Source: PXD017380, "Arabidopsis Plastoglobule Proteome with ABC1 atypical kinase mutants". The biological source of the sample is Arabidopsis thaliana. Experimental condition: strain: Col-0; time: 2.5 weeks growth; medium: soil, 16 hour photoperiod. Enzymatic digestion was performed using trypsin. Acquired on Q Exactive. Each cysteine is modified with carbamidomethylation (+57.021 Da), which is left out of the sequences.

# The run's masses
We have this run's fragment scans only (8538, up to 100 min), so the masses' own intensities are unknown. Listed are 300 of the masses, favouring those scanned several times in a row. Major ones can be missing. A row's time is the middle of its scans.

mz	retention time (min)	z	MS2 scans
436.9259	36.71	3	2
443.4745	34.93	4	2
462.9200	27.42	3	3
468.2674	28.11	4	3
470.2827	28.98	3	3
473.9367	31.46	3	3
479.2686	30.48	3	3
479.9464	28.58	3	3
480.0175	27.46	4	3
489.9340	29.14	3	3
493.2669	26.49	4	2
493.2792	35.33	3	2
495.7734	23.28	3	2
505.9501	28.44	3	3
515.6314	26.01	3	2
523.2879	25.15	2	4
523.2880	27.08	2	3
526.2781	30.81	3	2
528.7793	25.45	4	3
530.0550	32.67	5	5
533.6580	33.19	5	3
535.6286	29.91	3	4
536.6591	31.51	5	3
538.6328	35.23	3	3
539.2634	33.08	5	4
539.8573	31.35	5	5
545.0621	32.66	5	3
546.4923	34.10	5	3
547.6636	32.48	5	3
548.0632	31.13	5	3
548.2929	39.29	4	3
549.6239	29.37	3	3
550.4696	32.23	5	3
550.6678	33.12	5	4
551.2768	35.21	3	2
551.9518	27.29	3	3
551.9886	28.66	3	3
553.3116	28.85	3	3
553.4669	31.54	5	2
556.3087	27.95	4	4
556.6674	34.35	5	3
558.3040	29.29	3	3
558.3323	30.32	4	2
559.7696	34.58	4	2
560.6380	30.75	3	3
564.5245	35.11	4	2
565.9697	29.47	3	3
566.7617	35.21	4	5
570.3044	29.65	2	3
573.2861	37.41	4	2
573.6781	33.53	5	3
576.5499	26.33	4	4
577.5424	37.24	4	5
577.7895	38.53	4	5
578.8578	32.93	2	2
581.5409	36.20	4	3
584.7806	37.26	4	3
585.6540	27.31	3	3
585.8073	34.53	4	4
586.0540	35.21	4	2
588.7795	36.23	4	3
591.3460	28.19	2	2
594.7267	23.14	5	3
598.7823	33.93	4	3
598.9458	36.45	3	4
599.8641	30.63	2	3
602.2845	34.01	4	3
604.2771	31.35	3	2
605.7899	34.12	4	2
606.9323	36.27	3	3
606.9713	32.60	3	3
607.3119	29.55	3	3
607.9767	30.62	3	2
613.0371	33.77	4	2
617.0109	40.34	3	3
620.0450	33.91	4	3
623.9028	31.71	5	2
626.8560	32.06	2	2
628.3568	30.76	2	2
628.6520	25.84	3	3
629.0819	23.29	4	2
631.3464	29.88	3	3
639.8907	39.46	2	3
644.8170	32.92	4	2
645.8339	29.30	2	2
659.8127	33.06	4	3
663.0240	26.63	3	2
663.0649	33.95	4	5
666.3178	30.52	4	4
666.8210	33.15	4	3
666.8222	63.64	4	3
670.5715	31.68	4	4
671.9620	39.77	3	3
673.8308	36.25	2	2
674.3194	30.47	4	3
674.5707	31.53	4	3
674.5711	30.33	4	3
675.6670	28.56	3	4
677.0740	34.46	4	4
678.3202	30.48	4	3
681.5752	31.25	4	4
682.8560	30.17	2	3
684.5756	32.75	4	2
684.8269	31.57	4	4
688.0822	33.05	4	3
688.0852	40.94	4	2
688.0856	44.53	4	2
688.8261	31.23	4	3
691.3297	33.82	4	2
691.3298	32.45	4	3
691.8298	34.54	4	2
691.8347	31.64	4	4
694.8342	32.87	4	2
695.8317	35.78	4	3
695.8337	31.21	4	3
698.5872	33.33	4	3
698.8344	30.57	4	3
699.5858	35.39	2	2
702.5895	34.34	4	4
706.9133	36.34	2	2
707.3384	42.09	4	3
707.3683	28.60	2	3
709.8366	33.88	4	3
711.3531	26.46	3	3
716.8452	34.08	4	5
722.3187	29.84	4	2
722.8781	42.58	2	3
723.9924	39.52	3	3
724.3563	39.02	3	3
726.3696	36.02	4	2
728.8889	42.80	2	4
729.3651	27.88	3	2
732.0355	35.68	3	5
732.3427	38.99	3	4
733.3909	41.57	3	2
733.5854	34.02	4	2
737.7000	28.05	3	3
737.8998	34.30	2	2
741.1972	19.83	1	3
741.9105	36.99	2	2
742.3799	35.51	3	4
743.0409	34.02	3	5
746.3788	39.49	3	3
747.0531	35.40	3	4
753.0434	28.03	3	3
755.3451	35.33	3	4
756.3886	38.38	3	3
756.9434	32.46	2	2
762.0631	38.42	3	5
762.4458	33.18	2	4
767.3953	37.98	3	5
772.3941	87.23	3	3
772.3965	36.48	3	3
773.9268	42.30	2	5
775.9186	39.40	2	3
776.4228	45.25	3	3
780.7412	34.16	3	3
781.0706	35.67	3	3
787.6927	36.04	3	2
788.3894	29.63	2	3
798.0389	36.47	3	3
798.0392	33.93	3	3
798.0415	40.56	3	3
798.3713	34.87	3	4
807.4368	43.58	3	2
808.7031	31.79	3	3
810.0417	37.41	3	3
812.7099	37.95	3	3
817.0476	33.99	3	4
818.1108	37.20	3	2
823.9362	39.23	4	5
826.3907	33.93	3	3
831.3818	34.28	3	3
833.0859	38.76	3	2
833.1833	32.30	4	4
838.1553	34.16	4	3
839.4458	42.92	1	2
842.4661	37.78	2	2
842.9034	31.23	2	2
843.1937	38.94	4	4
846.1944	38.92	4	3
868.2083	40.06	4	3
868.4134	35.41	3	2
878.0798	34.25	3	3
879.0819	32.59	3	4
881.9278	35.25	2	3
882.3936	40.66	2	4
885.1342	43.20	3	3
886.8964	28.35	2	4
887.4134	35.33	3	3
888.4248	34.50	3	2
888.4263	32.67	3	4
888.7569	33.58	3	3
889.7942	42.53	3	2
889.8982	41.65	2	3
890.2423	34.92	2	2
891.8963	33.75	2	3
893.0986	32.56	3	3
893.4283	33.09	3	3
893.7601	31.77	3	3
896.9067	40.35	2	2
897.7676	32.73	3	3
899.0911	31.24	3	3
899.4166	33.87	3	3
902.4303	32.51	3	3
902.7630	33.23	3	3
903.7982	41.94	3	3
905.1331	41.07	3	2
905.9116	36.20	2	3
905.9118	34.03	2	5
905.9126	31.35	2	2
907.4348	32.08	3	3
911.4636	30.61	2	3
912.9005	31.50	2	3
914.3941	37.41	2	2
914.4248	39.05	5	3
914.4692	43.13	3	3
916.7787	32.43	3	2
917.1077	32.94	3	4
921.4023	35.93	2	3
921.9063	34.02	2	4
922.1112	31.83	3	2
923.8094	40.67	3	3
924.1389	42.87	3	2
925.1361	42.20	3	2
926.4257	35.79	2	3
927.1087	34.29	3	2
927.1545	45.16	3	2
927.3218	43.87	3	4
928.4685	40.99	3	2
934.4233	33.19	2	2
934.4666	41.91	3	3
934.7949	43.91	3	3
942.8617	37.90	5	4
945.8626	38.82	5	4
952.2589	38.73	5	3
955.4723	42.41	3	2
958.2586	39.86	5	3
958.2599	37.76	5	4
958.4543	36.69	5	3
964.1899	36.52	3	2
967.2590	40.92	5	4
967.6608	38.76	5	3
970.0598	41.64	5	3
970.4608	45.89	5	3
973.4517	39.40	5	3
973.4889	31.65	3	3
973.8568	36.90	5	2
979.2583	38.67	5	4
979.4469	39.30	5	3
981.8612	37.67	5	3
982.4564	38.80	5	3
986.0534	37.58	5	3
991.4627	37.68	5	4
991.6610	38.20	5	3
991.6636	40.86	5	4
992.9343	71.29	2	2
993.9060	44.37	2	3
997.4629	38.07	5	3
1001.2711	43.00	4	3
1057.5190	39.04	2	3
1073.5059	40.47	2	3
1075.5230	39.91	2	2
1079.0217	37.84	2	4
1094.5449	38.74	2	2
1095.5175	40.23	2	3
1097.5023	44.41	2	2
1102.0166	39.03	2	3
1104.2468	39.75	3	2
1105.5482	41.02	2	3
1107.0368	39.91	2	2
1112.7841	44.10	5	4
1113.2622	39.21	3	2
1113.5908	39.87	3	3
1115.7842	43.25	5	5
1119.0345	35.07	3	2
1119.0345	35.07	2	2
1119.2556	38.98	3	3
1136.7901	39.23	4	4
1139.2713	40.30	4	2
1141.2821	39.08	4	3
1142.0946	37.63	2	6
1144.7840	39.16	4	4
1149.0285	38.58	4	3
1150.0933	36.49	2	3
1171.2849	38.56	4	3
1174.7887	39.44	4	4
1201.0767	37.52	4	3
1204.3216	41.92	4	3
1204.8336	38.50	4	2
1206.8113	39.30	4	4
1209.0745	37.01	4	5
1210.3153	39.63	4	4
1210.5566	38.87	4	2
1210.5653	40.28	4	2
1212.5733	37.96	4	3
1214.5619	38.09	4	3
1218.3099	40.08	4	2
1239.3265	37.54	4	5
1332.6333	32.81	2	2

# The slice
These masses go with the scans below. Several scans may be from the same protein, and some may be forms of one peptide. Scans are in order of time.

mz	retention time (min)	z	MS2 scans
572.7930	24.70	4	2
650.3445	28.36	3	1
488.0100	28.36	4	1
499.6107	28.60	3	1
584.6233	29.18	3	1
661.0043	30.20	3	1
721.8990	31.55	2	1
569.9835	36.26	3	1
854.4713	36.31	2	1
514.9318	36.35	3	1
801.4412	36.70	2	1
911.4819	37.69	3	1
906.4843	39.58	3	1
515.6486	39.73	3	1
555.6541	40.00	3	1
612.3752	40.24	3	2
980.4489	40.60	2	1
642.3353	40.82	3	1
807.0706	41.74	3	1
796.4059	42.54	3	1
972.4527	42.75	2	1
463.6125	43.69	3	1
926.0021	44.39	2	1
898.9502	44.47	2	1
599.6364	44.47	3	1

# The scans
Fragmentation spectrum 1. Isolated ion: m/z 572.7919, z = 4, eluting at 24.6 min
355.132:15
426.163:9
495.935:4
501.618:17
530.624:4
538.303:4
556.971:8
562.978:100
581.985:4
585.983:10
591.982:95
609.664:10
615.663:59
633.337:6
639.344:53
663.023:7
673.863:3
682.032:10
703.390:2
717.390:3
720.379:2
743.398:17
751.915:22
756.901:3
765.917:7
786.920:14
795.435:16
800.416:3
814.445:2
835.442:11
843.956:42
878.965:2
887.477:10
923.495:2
Possible peptides:
1) EDGAAASPSPSSRPASVVQYRR 0.99
Peak labels: 426.16 -> b5-H2O; 501.62 -> y13 3+; 530.62 -> y14 3+; 538.30 -> y9 2+; 562.98 -> y15 3+; 591.98 -> y16 3+; 615.66 -> y17 3+; 639.34 -> y18 3+; 663.02 -> y19 3+; 682.03 -> y20 3+; 703.39 -> y12 2+; 720.38 -> y21 3+; 743.40 -> y13-NH3 2+; 751.92 -> y13 2+; 786.92 -> y14-NH3 2+; 795.44 -> y14 2+; 835.44 -> y15-NH3 2+; 843.96 -> y15 2+; 878.97 -> y16-NH3 2+; 887.48 -> y16 2+

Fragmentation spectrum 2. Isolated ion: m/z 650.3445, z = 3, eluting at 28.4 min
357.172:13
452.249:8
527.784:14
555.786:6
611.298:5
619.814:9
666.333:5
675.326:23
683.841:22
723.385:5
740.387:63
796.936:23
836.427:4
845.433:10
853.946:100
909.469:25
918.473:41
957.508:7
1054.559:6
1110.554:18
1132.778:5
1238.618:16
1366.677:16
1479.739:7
Possible peptides:
1) LENLLQQGSKDRDFSAK 0.99
Peak labels: 357.17 -> b3; 452.25 -> y4; 555.79 -> y10 2+; 611.30 -> y11-NH3 2+; 619.81 -> y11 2+; 675.33 -> y12-NH3 2+; 683.84 -> y12 2+; 723.39 -> y6; 740.39 -> y13 2+; 796.94 -> y14 2+; 845.43 -> y15-NH3 2+; 853.95 -> y15 2+; 909.47 -> y16-H2O 2+; 918.47 -> y16 2+; 1110.55 -> y10; 1238.62 -> y11; 1366.68 -> y12; 1479.74 -> y13

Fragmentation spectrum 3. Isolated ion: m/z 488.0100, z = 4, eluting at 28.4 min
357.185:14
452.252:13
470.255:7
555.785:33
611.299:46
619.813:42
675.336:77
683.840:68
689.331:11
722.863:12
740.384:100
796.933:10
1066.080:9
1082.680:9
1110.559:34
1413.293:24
Same neutral mass as scan 2, at another charge and at about the same time. Recurring here: scan 2's y4, y10, y10 2+, y11 2+, y12 2+, y13 2+ and y14 2+.
Possible peptides:
1) LENLLQQGSKDRDFSAK 0.90
Peak labels: 452.25 -> y4; 555.79 -> y10 2+; 611.30 -> y11-NH3 2+; 619.81 -> y11 2+; 675.34 -> y12-NH3 2+; 683.84 -> y12 2+; 740.38 -> y13 2+; 796.93 -> y14 2+; 1110.56 -> y10

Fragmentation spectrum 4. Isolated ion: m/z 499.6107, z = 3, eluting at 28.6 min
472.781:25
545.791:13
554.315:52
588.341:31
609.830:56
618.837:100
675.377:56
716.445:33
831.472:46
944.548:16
Possible peptides:
1) FLEYLDKGRVEK 0.99
Peak labels: 472.78 -> y8 2+; 554.32 -> y9 2+; 609.83 -> y10-H2O 2+; 618.84 -> y10 2+; 675.38 -> y11 2+; 716.45 -> y6; 831.47 -> y7; 944.55 -> y8

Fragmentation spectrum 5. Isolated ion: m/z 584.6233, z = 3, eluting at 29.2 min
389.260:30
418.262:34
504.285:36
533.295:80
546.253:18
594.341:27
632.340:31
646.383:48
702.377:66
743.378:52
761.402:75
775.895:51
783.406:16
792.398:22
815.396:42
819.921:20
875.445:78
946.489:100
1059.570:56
Possible peptides:
1) NSM[+15.9949]SEKLANDIDTAVK 0.99
Peak labels: 418.26 -> y4; 533.30 -> y5; 594.34 -> y11 2+; 646.38 -> y6; 702.38 -> y13 2+; 761.40 -> y7; 775.90 -> y14 2+; 875.45 -> y8; 946.49 -> y9; 1059.57 -> y10

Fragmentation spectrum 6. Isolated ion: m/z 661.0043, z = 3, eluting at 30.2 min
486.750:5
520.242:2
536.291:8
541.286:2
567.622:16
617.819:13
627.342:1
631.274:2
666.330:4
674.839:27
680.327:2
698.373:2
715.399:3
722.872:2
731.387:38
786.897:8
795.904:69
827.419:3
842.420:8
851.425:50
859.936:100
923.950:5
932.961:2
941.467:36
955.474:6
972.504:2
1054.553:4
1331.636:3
Possible peptides:
1) VYQELNYVQEAQNARR 0.99
Peak labels: 486.75 -> y8 2+; 520.24 -> b4; 536.29 -> y9 2+; 617.82 -> y10 2+; 627.34 -> y5-NH3; 666.33 -> y11-NH3 2+; 674.84 -> y11 2+; 698.37 -> y6-NH3; 715.40 -> y6; 722.87 -> y12-NH3 2+; 731.39 -> y12 2+; 786.90 -> y13-H2O 2+; 795.90 -> y13 2+; 827.42 -> y7-NH3; 851.43 -> y14-NH3 2+; 859.94 -> y14 2+; 932.96 -> y15-NH3 2+; 941.47 -> y15 2+; 955.47 -> y8-NH3; 972.50 -> y8; 1054.55 -> y9-NH3; 1331.64 -> y11-NH3

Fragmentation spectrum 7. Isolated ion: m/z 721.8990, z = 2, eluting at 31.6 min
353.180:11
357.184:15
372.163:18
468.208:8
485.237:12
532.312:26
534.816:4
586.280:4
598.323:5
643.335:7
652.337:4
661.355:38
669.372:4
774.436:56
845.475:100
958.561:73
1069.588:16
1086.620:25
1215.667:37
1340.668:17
Possible peptides:
1) LNEQLAIESQGLK 0.99
Peak labels: 468.21 -> b4-NH3; 485.24 -> b4; 532.31 -> y5; 598.32 -> b5; 652.34 -> b6-NH3; 661.36 -> y6; 774.44 -> y7; 845.48 -> y8; 958.56 -> y9; 1069.59 -> y10-NH3; 1086.62 -> y10; 1215.67 -> y11

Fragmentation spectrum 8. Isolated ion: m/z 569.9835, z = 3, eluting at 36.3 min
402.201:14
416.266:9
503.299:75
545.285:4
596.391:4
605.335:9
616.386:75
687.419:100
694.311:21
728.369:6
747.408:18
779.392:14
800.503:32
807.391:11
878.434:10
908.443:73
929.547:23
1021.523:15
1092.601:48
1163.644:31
Possible peptides:
1) TLSDKAYEIALSQIR 0.99
Peak labels: 402.20 -> int SDKA; 416.27 -> y3; 503.30 -> y4; 545.29 -> b5; 616.39 -> y5; 687.42 -> y6; 747.41 -> y13 2+; 779.39 -> b7; 800.50 -> y7; 908.44 -> b8; 929.55 -> y8; 1021.52 -> b9; 1092.60 -> y9; 1163.64 -> y10

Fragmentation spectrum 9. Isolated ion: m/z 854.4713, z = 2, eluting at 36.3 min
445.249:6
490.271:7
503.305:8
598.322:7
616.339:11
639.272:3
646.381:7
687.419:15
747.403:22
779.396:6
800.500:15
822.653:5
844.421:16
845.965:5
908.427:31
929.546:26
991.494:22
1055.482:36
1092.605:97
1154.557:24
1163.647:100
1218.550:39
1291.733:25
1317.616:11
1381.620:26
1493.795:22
The same neutral mass as scan 8, in a different charge state and at about the same time. The peaks in common include scan 8's b7, b8, y6, y7, y8, y9, y10 and y13 2+.
Possible peptides:
1) TLSDKAYEIALSQIR 0.99
Peak labels: 598.32 -> b6-H2O; 616.34 -> b6; 646.38 -> y11 2+; 687.42 -> y6; 747.40 -> y13 2+; 779.40 -> b7; 800.50 -> y7; 845.97 -> parent-NH3 2+; 908.43 -> b8; 929.55 -> y8; 1092.61 -> y9; 1163.65 -> y10; 1291.73 -> y11; 1493.80 -> y13

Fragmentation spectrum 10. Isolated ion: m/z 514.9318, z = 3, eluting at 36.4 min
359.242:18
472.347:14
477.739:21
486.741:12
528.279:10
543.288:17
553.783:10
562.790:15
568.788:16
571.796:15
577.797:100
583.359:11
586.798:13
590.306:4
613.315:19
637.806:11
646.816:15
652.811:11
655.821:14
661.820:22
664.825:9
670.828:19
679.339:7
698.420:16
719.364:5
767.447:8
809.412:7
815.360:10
Possible peptides:
1) AIDASIYSPELIAR with an aluminium ion in place of three protons (+23.958 Da); the site is not settled 0.40
2) anything else 0.60
Peak labels: 359.24 -> y3; 477.74 -> y8-H2O 2+; 486.74 -> y8 2+; 543.29 -> y9 2+; 577.80 -> y10-H2O 2+; 586.80 -> y10 2+; 613.32 -> y11-H2O 2+; 670.83 -> y12-H2O 2+; 809.41 -> y7

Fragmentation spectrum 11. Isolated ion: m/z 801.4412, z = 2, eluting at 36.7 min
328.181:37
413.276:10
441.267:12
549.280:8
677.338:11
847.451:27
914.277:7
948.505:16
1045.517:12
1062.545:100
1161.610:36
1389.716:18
Possible peptides:
1) VLDLVNTGIQCSLR[+14.0157] 0.85
2) anything else 0.15
Peak labels: 328.18 -> b3; 413.28 -> a4; 441.27 -> b4; 549.28 -> y4; 677.34 -> y5; 847.45 -> y7; 948.51 -> y8; 1045.52 -> y9-NH3; 1062.55 -> y9; 1161.61 -> y10; 1389.72 -> y12

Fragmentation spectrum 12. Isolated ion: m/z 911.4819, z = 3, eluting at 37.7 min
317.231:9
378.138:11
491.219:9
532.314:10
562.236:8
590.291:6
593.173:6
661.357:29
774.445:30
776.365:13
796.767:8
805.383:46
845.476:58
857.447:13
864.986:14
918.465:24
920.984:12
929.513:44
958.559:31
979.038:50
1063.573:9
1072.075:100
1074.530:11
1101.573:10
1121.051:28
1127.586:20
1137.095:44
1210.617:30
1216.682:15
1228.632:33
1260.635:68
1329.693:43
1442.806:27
Relative to scan 7, the neutral mass is about 1289.64 Da heavier. Shared peaks include scan 7's y5, y6, y7, y8 and y9.
Possible peptides:
1) VLTM[+15.9949]EWVEGTKLNEQLAIESQGLK 0.99
Peak labels: 378.14 -> int TM[+15.9949]E; 491.22 -> int LTM[+15.9949]E; 532.31 -> y5; 562.24 -> int M[+15.9949]EWV; 590.29 -> b5; 661.36 -> y6; 774.45 -> y7; 776.37 -> b6; 845.48 -> y8; 864.99 -> y16 2+; 920.98 -> y17-NH3 2+; 929.51 -> y17 2+; 958.56 -> y9; 979.04 -> y18 2+; 1063.57 -> y19-NH3 2+; 1072.08 -> y19 2+; 1127.59 -> y20-H2O 2+; 1228.63 -> b22-NH3 2+; 1260.64 -> y22 2+; 1329.69 -> y12; 1442.81 -> y13

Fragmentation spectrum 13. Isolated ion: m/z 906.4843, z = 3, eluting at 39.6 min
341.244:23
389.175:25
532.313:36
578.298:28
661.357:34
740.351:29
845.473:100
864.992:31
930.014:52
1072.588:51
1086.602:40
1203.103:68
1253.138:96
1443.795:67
Possible peptides:
1) VLTMEWVEGTKLNEQLAIESQGLK at M+1 0.45
2) VLTMEWVEGTKLN[+0.9840]EQLAIESQGLK 0.15
3) anything else 0.40
Peak labels under the best match: 532.31 -> y5; 661.36 -> y6; 845.47 -> y8; 864.99 -> y16 2+; 1086.60 -> y10

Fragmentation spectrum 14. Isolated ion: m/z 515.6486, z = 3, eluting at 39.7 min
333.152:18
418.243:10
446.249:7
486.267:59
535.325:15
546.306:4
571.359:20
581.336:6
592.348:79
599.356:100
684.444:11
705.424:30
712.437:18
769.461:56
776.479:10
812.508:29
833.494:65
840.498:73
Possible peptides:
1) RSLEILGALGGFALK 0.90
Peak labels: 486.27 -> b4; 535.33 -> y5; 571.36 -> a5; 581.34 -> b5-H2O; 592.35 -> y6; 599.36 -> b5; 684.44 -> a6; 705.42 -> y7; 712.44 -> b6; 769.46 -> b7; 776.48 -> y8; 812.51 -> a8; 833.49 -> y9; 840.50 -> b8

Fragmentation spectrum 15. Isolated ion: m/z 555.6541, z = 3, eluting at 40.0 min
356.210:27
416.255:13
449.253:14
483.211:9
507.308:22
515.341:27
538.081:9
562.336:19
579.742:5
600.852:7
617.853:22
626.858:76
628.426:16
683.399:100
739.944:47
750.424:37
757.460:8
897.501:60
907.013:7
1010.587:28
Possible peptides:
1) DALIELLFKDGKFR 0.99
Peak labels: 449.25 -> y7 2+; 507.31 -> y4; 562.34 -> y9 2+; 617.85 -> y10-H2O 2+; 626.86 -> y10 2+; 683.40 -> y11 2+; 739.94 -> y12 2+; 750.42 -> y6; 897.50 -> y7; 1010.59 -> y8

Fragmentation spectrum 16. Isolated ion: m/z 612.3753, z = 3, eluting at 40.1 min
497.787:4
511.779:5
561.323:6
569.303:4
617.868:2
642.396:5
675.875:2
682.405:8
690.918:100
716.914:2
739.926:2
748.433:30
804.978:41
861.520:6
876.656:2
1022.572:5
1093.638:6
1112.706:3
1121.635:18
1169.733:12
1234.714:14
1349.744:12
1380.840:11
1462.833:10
Possible peptides:
1) LLLDPNGEELRLLVIK 0.90
Peak labels: 642.40 -> y11 2+; 682.41 -> y12-NH3 2+; 690.92 -> y12 2+; 739.93 -> y13-NH3 2+; 748.43 -> y13 2+; 804.98 -> y14 2+; 861.52 -> y15 2+; 1112.71 -> y9; 1169.73 -> y10; 1380.84 -> y12

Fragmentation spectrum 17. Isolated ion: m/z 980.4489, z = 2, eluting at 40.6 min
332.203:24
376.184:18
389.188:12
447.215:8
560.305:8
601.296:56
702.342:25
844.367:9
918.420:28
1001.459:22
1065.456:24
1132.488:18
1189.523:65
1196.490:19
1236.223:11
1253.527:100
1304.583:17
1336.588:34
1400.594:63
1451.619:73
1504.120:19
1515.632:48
Possible peptides:
1) LAFLDFGMM[+15.9949]SETPEEAR 0.98
Peak labels: 332.20 -> b3; 560.31 -> b5; 601.30 -> y5; 702.34 -> y6; 918.42 -> y8; 1001.46 -> y9-CH4SO; 1065.46 -> y9; 1189.52 -> y11-CH4SO; 1196.49 -> y10; 1253.53 -> y11; 1336.59 -> y12-CH4SO; 1400.59 -> y12; 1451.62 -> y13-CH4SO; 1515.63 -> y13

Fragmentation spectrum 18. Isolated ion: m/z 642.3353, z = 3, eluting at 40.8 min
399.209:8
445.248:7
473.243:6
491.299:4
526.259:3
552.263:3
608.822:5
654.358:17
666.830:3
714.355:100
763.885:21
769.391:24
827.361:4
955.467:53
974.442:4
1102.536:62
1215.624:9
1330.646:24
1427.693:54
Possible peptides:
1) ADVLVPDIFWDYTSRK 0.99
Peak labels: 473.24 -> int PDIF; 491.30 -> y4; 654.36 -> y5; 714.36 -> y11 2+; 763.89 -> y12 2+; 769.39 -> y6; 955.47 -> y7; 1102.54 -> y8; 1215.62 -> y9; 1330.65 -> y10; 1427.69 -> y11

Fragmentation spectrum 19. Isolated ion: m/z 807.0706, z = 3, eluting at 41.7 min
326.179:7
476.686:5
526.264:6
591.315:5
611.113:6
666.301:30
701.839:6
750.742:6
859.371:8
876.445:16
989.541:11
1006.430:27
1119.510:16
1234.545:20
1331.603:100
Possible peptides:
1) LYADKADVLVPDIFW[+31.9898]DYTSR 0.40
2) anything else 0.60
Peak labels: 526.26 -> y4; 591.32 -> b5; 666.30 -> y10 2+; 859.37 -> y6; 876.45 -> b8; 989.54 -> b9; 1006.43 -> y7; 1119.51 -> y8; 1234.55 -> y9; 1331.60 -> y10

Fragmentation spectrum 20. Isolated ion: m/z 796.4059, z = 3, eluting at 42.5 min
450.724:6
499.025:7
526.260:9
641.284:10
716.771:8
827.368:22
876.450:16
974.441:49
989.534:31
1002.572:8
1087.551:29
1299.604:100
Possible peptides:
1) LYADKADVLVPDIFWDYTSR 0.90
Peak labels: 526.26 -> y4; 641.28 -> y5; 827.37 -> y6; 876.45 -> b8; 974.44 -> y7; 989.53 -> b9; 1299.60 -> y10

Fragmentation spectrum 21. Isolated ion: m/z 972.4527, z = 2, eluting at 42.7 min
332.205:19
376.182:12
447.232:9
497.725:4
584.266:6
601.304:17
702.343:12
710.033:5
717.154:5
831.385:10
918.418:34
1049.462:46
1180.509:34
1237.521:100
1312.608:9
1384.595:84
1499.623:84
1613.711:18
Relative to scan 17, this peptide measures about 15.99 Da lighter. Shared peaks include that scan's y5, y6 and y8. Shifted by that mass: scan 17's y9 to 1049.46, y10 to 1180.51, y11 to 1237.52, y12 to 1384.60, y13 to 1499.62.
Possible peptides:
1) LAFLDFGMMSETPEEAR 0.99
Peak labels: 584.27 -> y5-NH3; 601.30 -> y5; 702.34 -> y6; 831.39 -> y7; 918.42 -> y8; 1049.46 -> y9; 1180.51 -> y10; 1237.52 -> y11; 1384.60 -> y12; 1499.62 -> y13

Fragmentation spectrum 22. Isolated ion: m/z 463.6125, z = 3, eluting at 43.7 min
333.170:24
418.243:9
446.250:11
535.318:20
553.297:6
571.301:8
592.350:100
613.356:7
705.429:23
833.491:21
Relative to scan 14, the neutral mass is about 156.11 Da lighter. The peaks in common include scan 14's y5, y6, y7 and y9. Shifted by that mass: that scan's b7 to 613.36 (b6 here).
Possible peptides:
1) SLEILGALGGFALK 0.90
Peak labels: 535.32 -> y5; 592.35 -> y6; 613.36 -> b6; 705.43 -> y7; 833.49 -> y9

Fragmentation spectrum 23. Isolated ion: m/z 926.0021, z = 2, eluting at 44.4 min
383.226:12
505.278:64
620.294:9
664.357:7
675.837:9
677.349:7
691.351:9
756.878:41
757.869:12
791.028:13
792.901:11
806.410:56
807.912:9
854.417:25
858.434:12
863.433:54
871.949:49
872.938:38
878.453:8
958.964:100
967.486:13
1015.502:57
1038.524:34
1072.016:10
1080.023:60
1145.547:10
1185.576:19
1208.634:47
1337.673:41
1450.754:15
Possible peptides:
1) SLTVLEGLALYADPNFK 0.99
Peak labels: 383.23 -> b4-H2O; 505.28 -> y4; 620.29 -> y5; 691.35 -> y6; 854.42 -> y7; 967.49 -> y8; 1038.52 -> y9; 1208.63 -> y11; 1337.67 -> y12; 1450.75 -> y13

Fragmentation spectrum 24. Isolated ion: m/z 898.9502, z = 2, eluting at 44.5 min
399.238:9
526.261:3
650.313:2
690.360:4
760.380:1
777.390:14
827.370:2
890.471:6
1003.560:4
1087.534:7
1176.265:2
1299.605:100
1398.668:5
Relative to scan 18, this peptide measures about 128.10 Da lighter. Shifted by that mass, divided by the ion's charge: scan 18's y5 to 526.26 (y4 here), y7 to 827.37 (y6 here), y9 to 1087.53 (y8 here), y11 to 1299.61 (y10 here), y11 2+ to 650.31 (y10 2+ here).
Possible peptides:
1) ADVLVPDIFWDYTSR 0.90
Peak labels: 526.26 -> y4; 650.31 -> y10 2+; 827.37 -> y6; 1087.53 -> y8; 1299.61 -> y10; 1398.67 -> y11

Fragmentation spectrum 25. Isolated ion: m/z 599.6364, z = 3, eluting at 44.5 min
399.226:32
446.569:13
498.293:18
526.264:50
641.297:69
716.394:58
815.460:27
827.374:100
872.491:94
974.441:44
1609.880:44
Against scan 18, this peptide measures about 128.10 Da lighter. Shifted by that mass: scan 18's y5 to 526.26 (y4 here), y6 to 641.30 (y5 here), y7 to 827.37 (y6 here), y8 to 974.44 (y7 here).
Possible peptides:
1) ADVLVPDIFWDYTSR 0.90
Peak labels: 399.23 -> b4; 498.29 -> b5; 526.26 -> y4; 641.30 -> y5; 827.37 -> y6; 974.44 -> y7

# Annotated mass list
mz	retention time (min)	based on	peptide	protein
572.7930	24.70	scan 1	EDGAAASPSPSSRPASVVQYRR	ABC1K3
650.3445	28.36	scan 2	LENLLQQGSKDRDFSAK	ABC1K3
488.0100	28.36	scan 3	LENLLQQGSKDRDFSAK	ABC1K3
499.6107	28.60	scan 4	FLEYLDKGRVEK	FTSH8
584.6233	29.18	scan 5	NSM[+15.9949]SEKLANDIDTAVK	FTSH8
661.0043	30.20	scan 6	VYQELNYVQEAQNARR	ABC1K3
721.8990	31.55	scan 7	LNEQLAIESQGLK	ABC1K3
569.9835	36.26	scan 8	TLSDKAYEIALSQIR	FTSH8
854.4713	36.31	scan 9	TLSDKAYEIALSQIR	FTSH8
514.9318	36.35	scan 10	AIDASIYSPELIAR and an aluminium ion in place of three protons (+23.958 Da), position not fixed by the fragments (only a guess)	ABC1K3, if the peptide is right
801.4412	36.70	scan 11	VLDLVNTGIQCSLR[+14.0157]	ABC1K3
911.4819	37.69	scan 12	VLTM[+15.9949]EWVEGTKLNEQLAIESQGLK	ABC1K3
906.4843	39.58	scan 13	VLTMEWVEGTKLNEQLAIESQGLK at M+1 (only a guess)	ABC1K3, if the peptide is right
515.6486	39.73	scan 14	RSLEILGALGGFALK	ABC1K3
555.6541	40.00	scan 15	DALIELLFKDGKFR	ABC1K3
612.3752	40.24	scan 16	LLLDPNGEELRLLVIK	ABC1K3
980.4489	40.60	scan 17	LAFLDFGMM[+15.9949]SETPEEAR	ABC1K3
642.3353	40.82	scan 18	ADVLVPDIFWDYTSRK	ABC1K3
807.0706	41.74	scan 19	LYADKADVLVPDIFW[+31.9898]DYTSR (only a guess)	ABC1K3, if the peptide is right
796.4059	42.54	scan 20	LYADKADVLVPDIFWDYTSR	ABC1K3
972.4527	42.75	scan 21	LAFLDFGMMSETPEEAR	ABC1K3
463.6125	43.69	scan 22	SLEILGALGGFALK	ABC1K3
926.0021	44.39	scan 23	SLTVLEGLALYADPNFK	ABC1K3
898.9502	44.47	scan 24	ADVLVPDIFWDYTSR	ABC1K3
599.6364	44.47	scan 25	ADVLVPDIFWDYTSR	ABC1K3

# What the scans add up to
- Scans 1, 2, 3, 6, 7, 11, 12, 14, 15, 16, 17, 18, 20, 21, 22, 23, 24 and 25: 15 peptides of Protein ACTIVITY OF BC1 COMPLEX KINASE 3, chloroplastic (ABC1K3, Q9MA15). These scans cover residues 52-73, 115-129, 291-306, 310-368, 393-409, 495-511, 534-547, 551-567 and 576-591 of its 711 residues. Scans 10, 13 and 19 may belong here too.
- Scans 4, 5, 8 and 9: 3 peptides of ATP-dependent zinc metalloprotease FTSH 8, chloroplastic (FTSH8, Q8W585). These scans cover residues 90-101 and 601-631 of its 685 residues.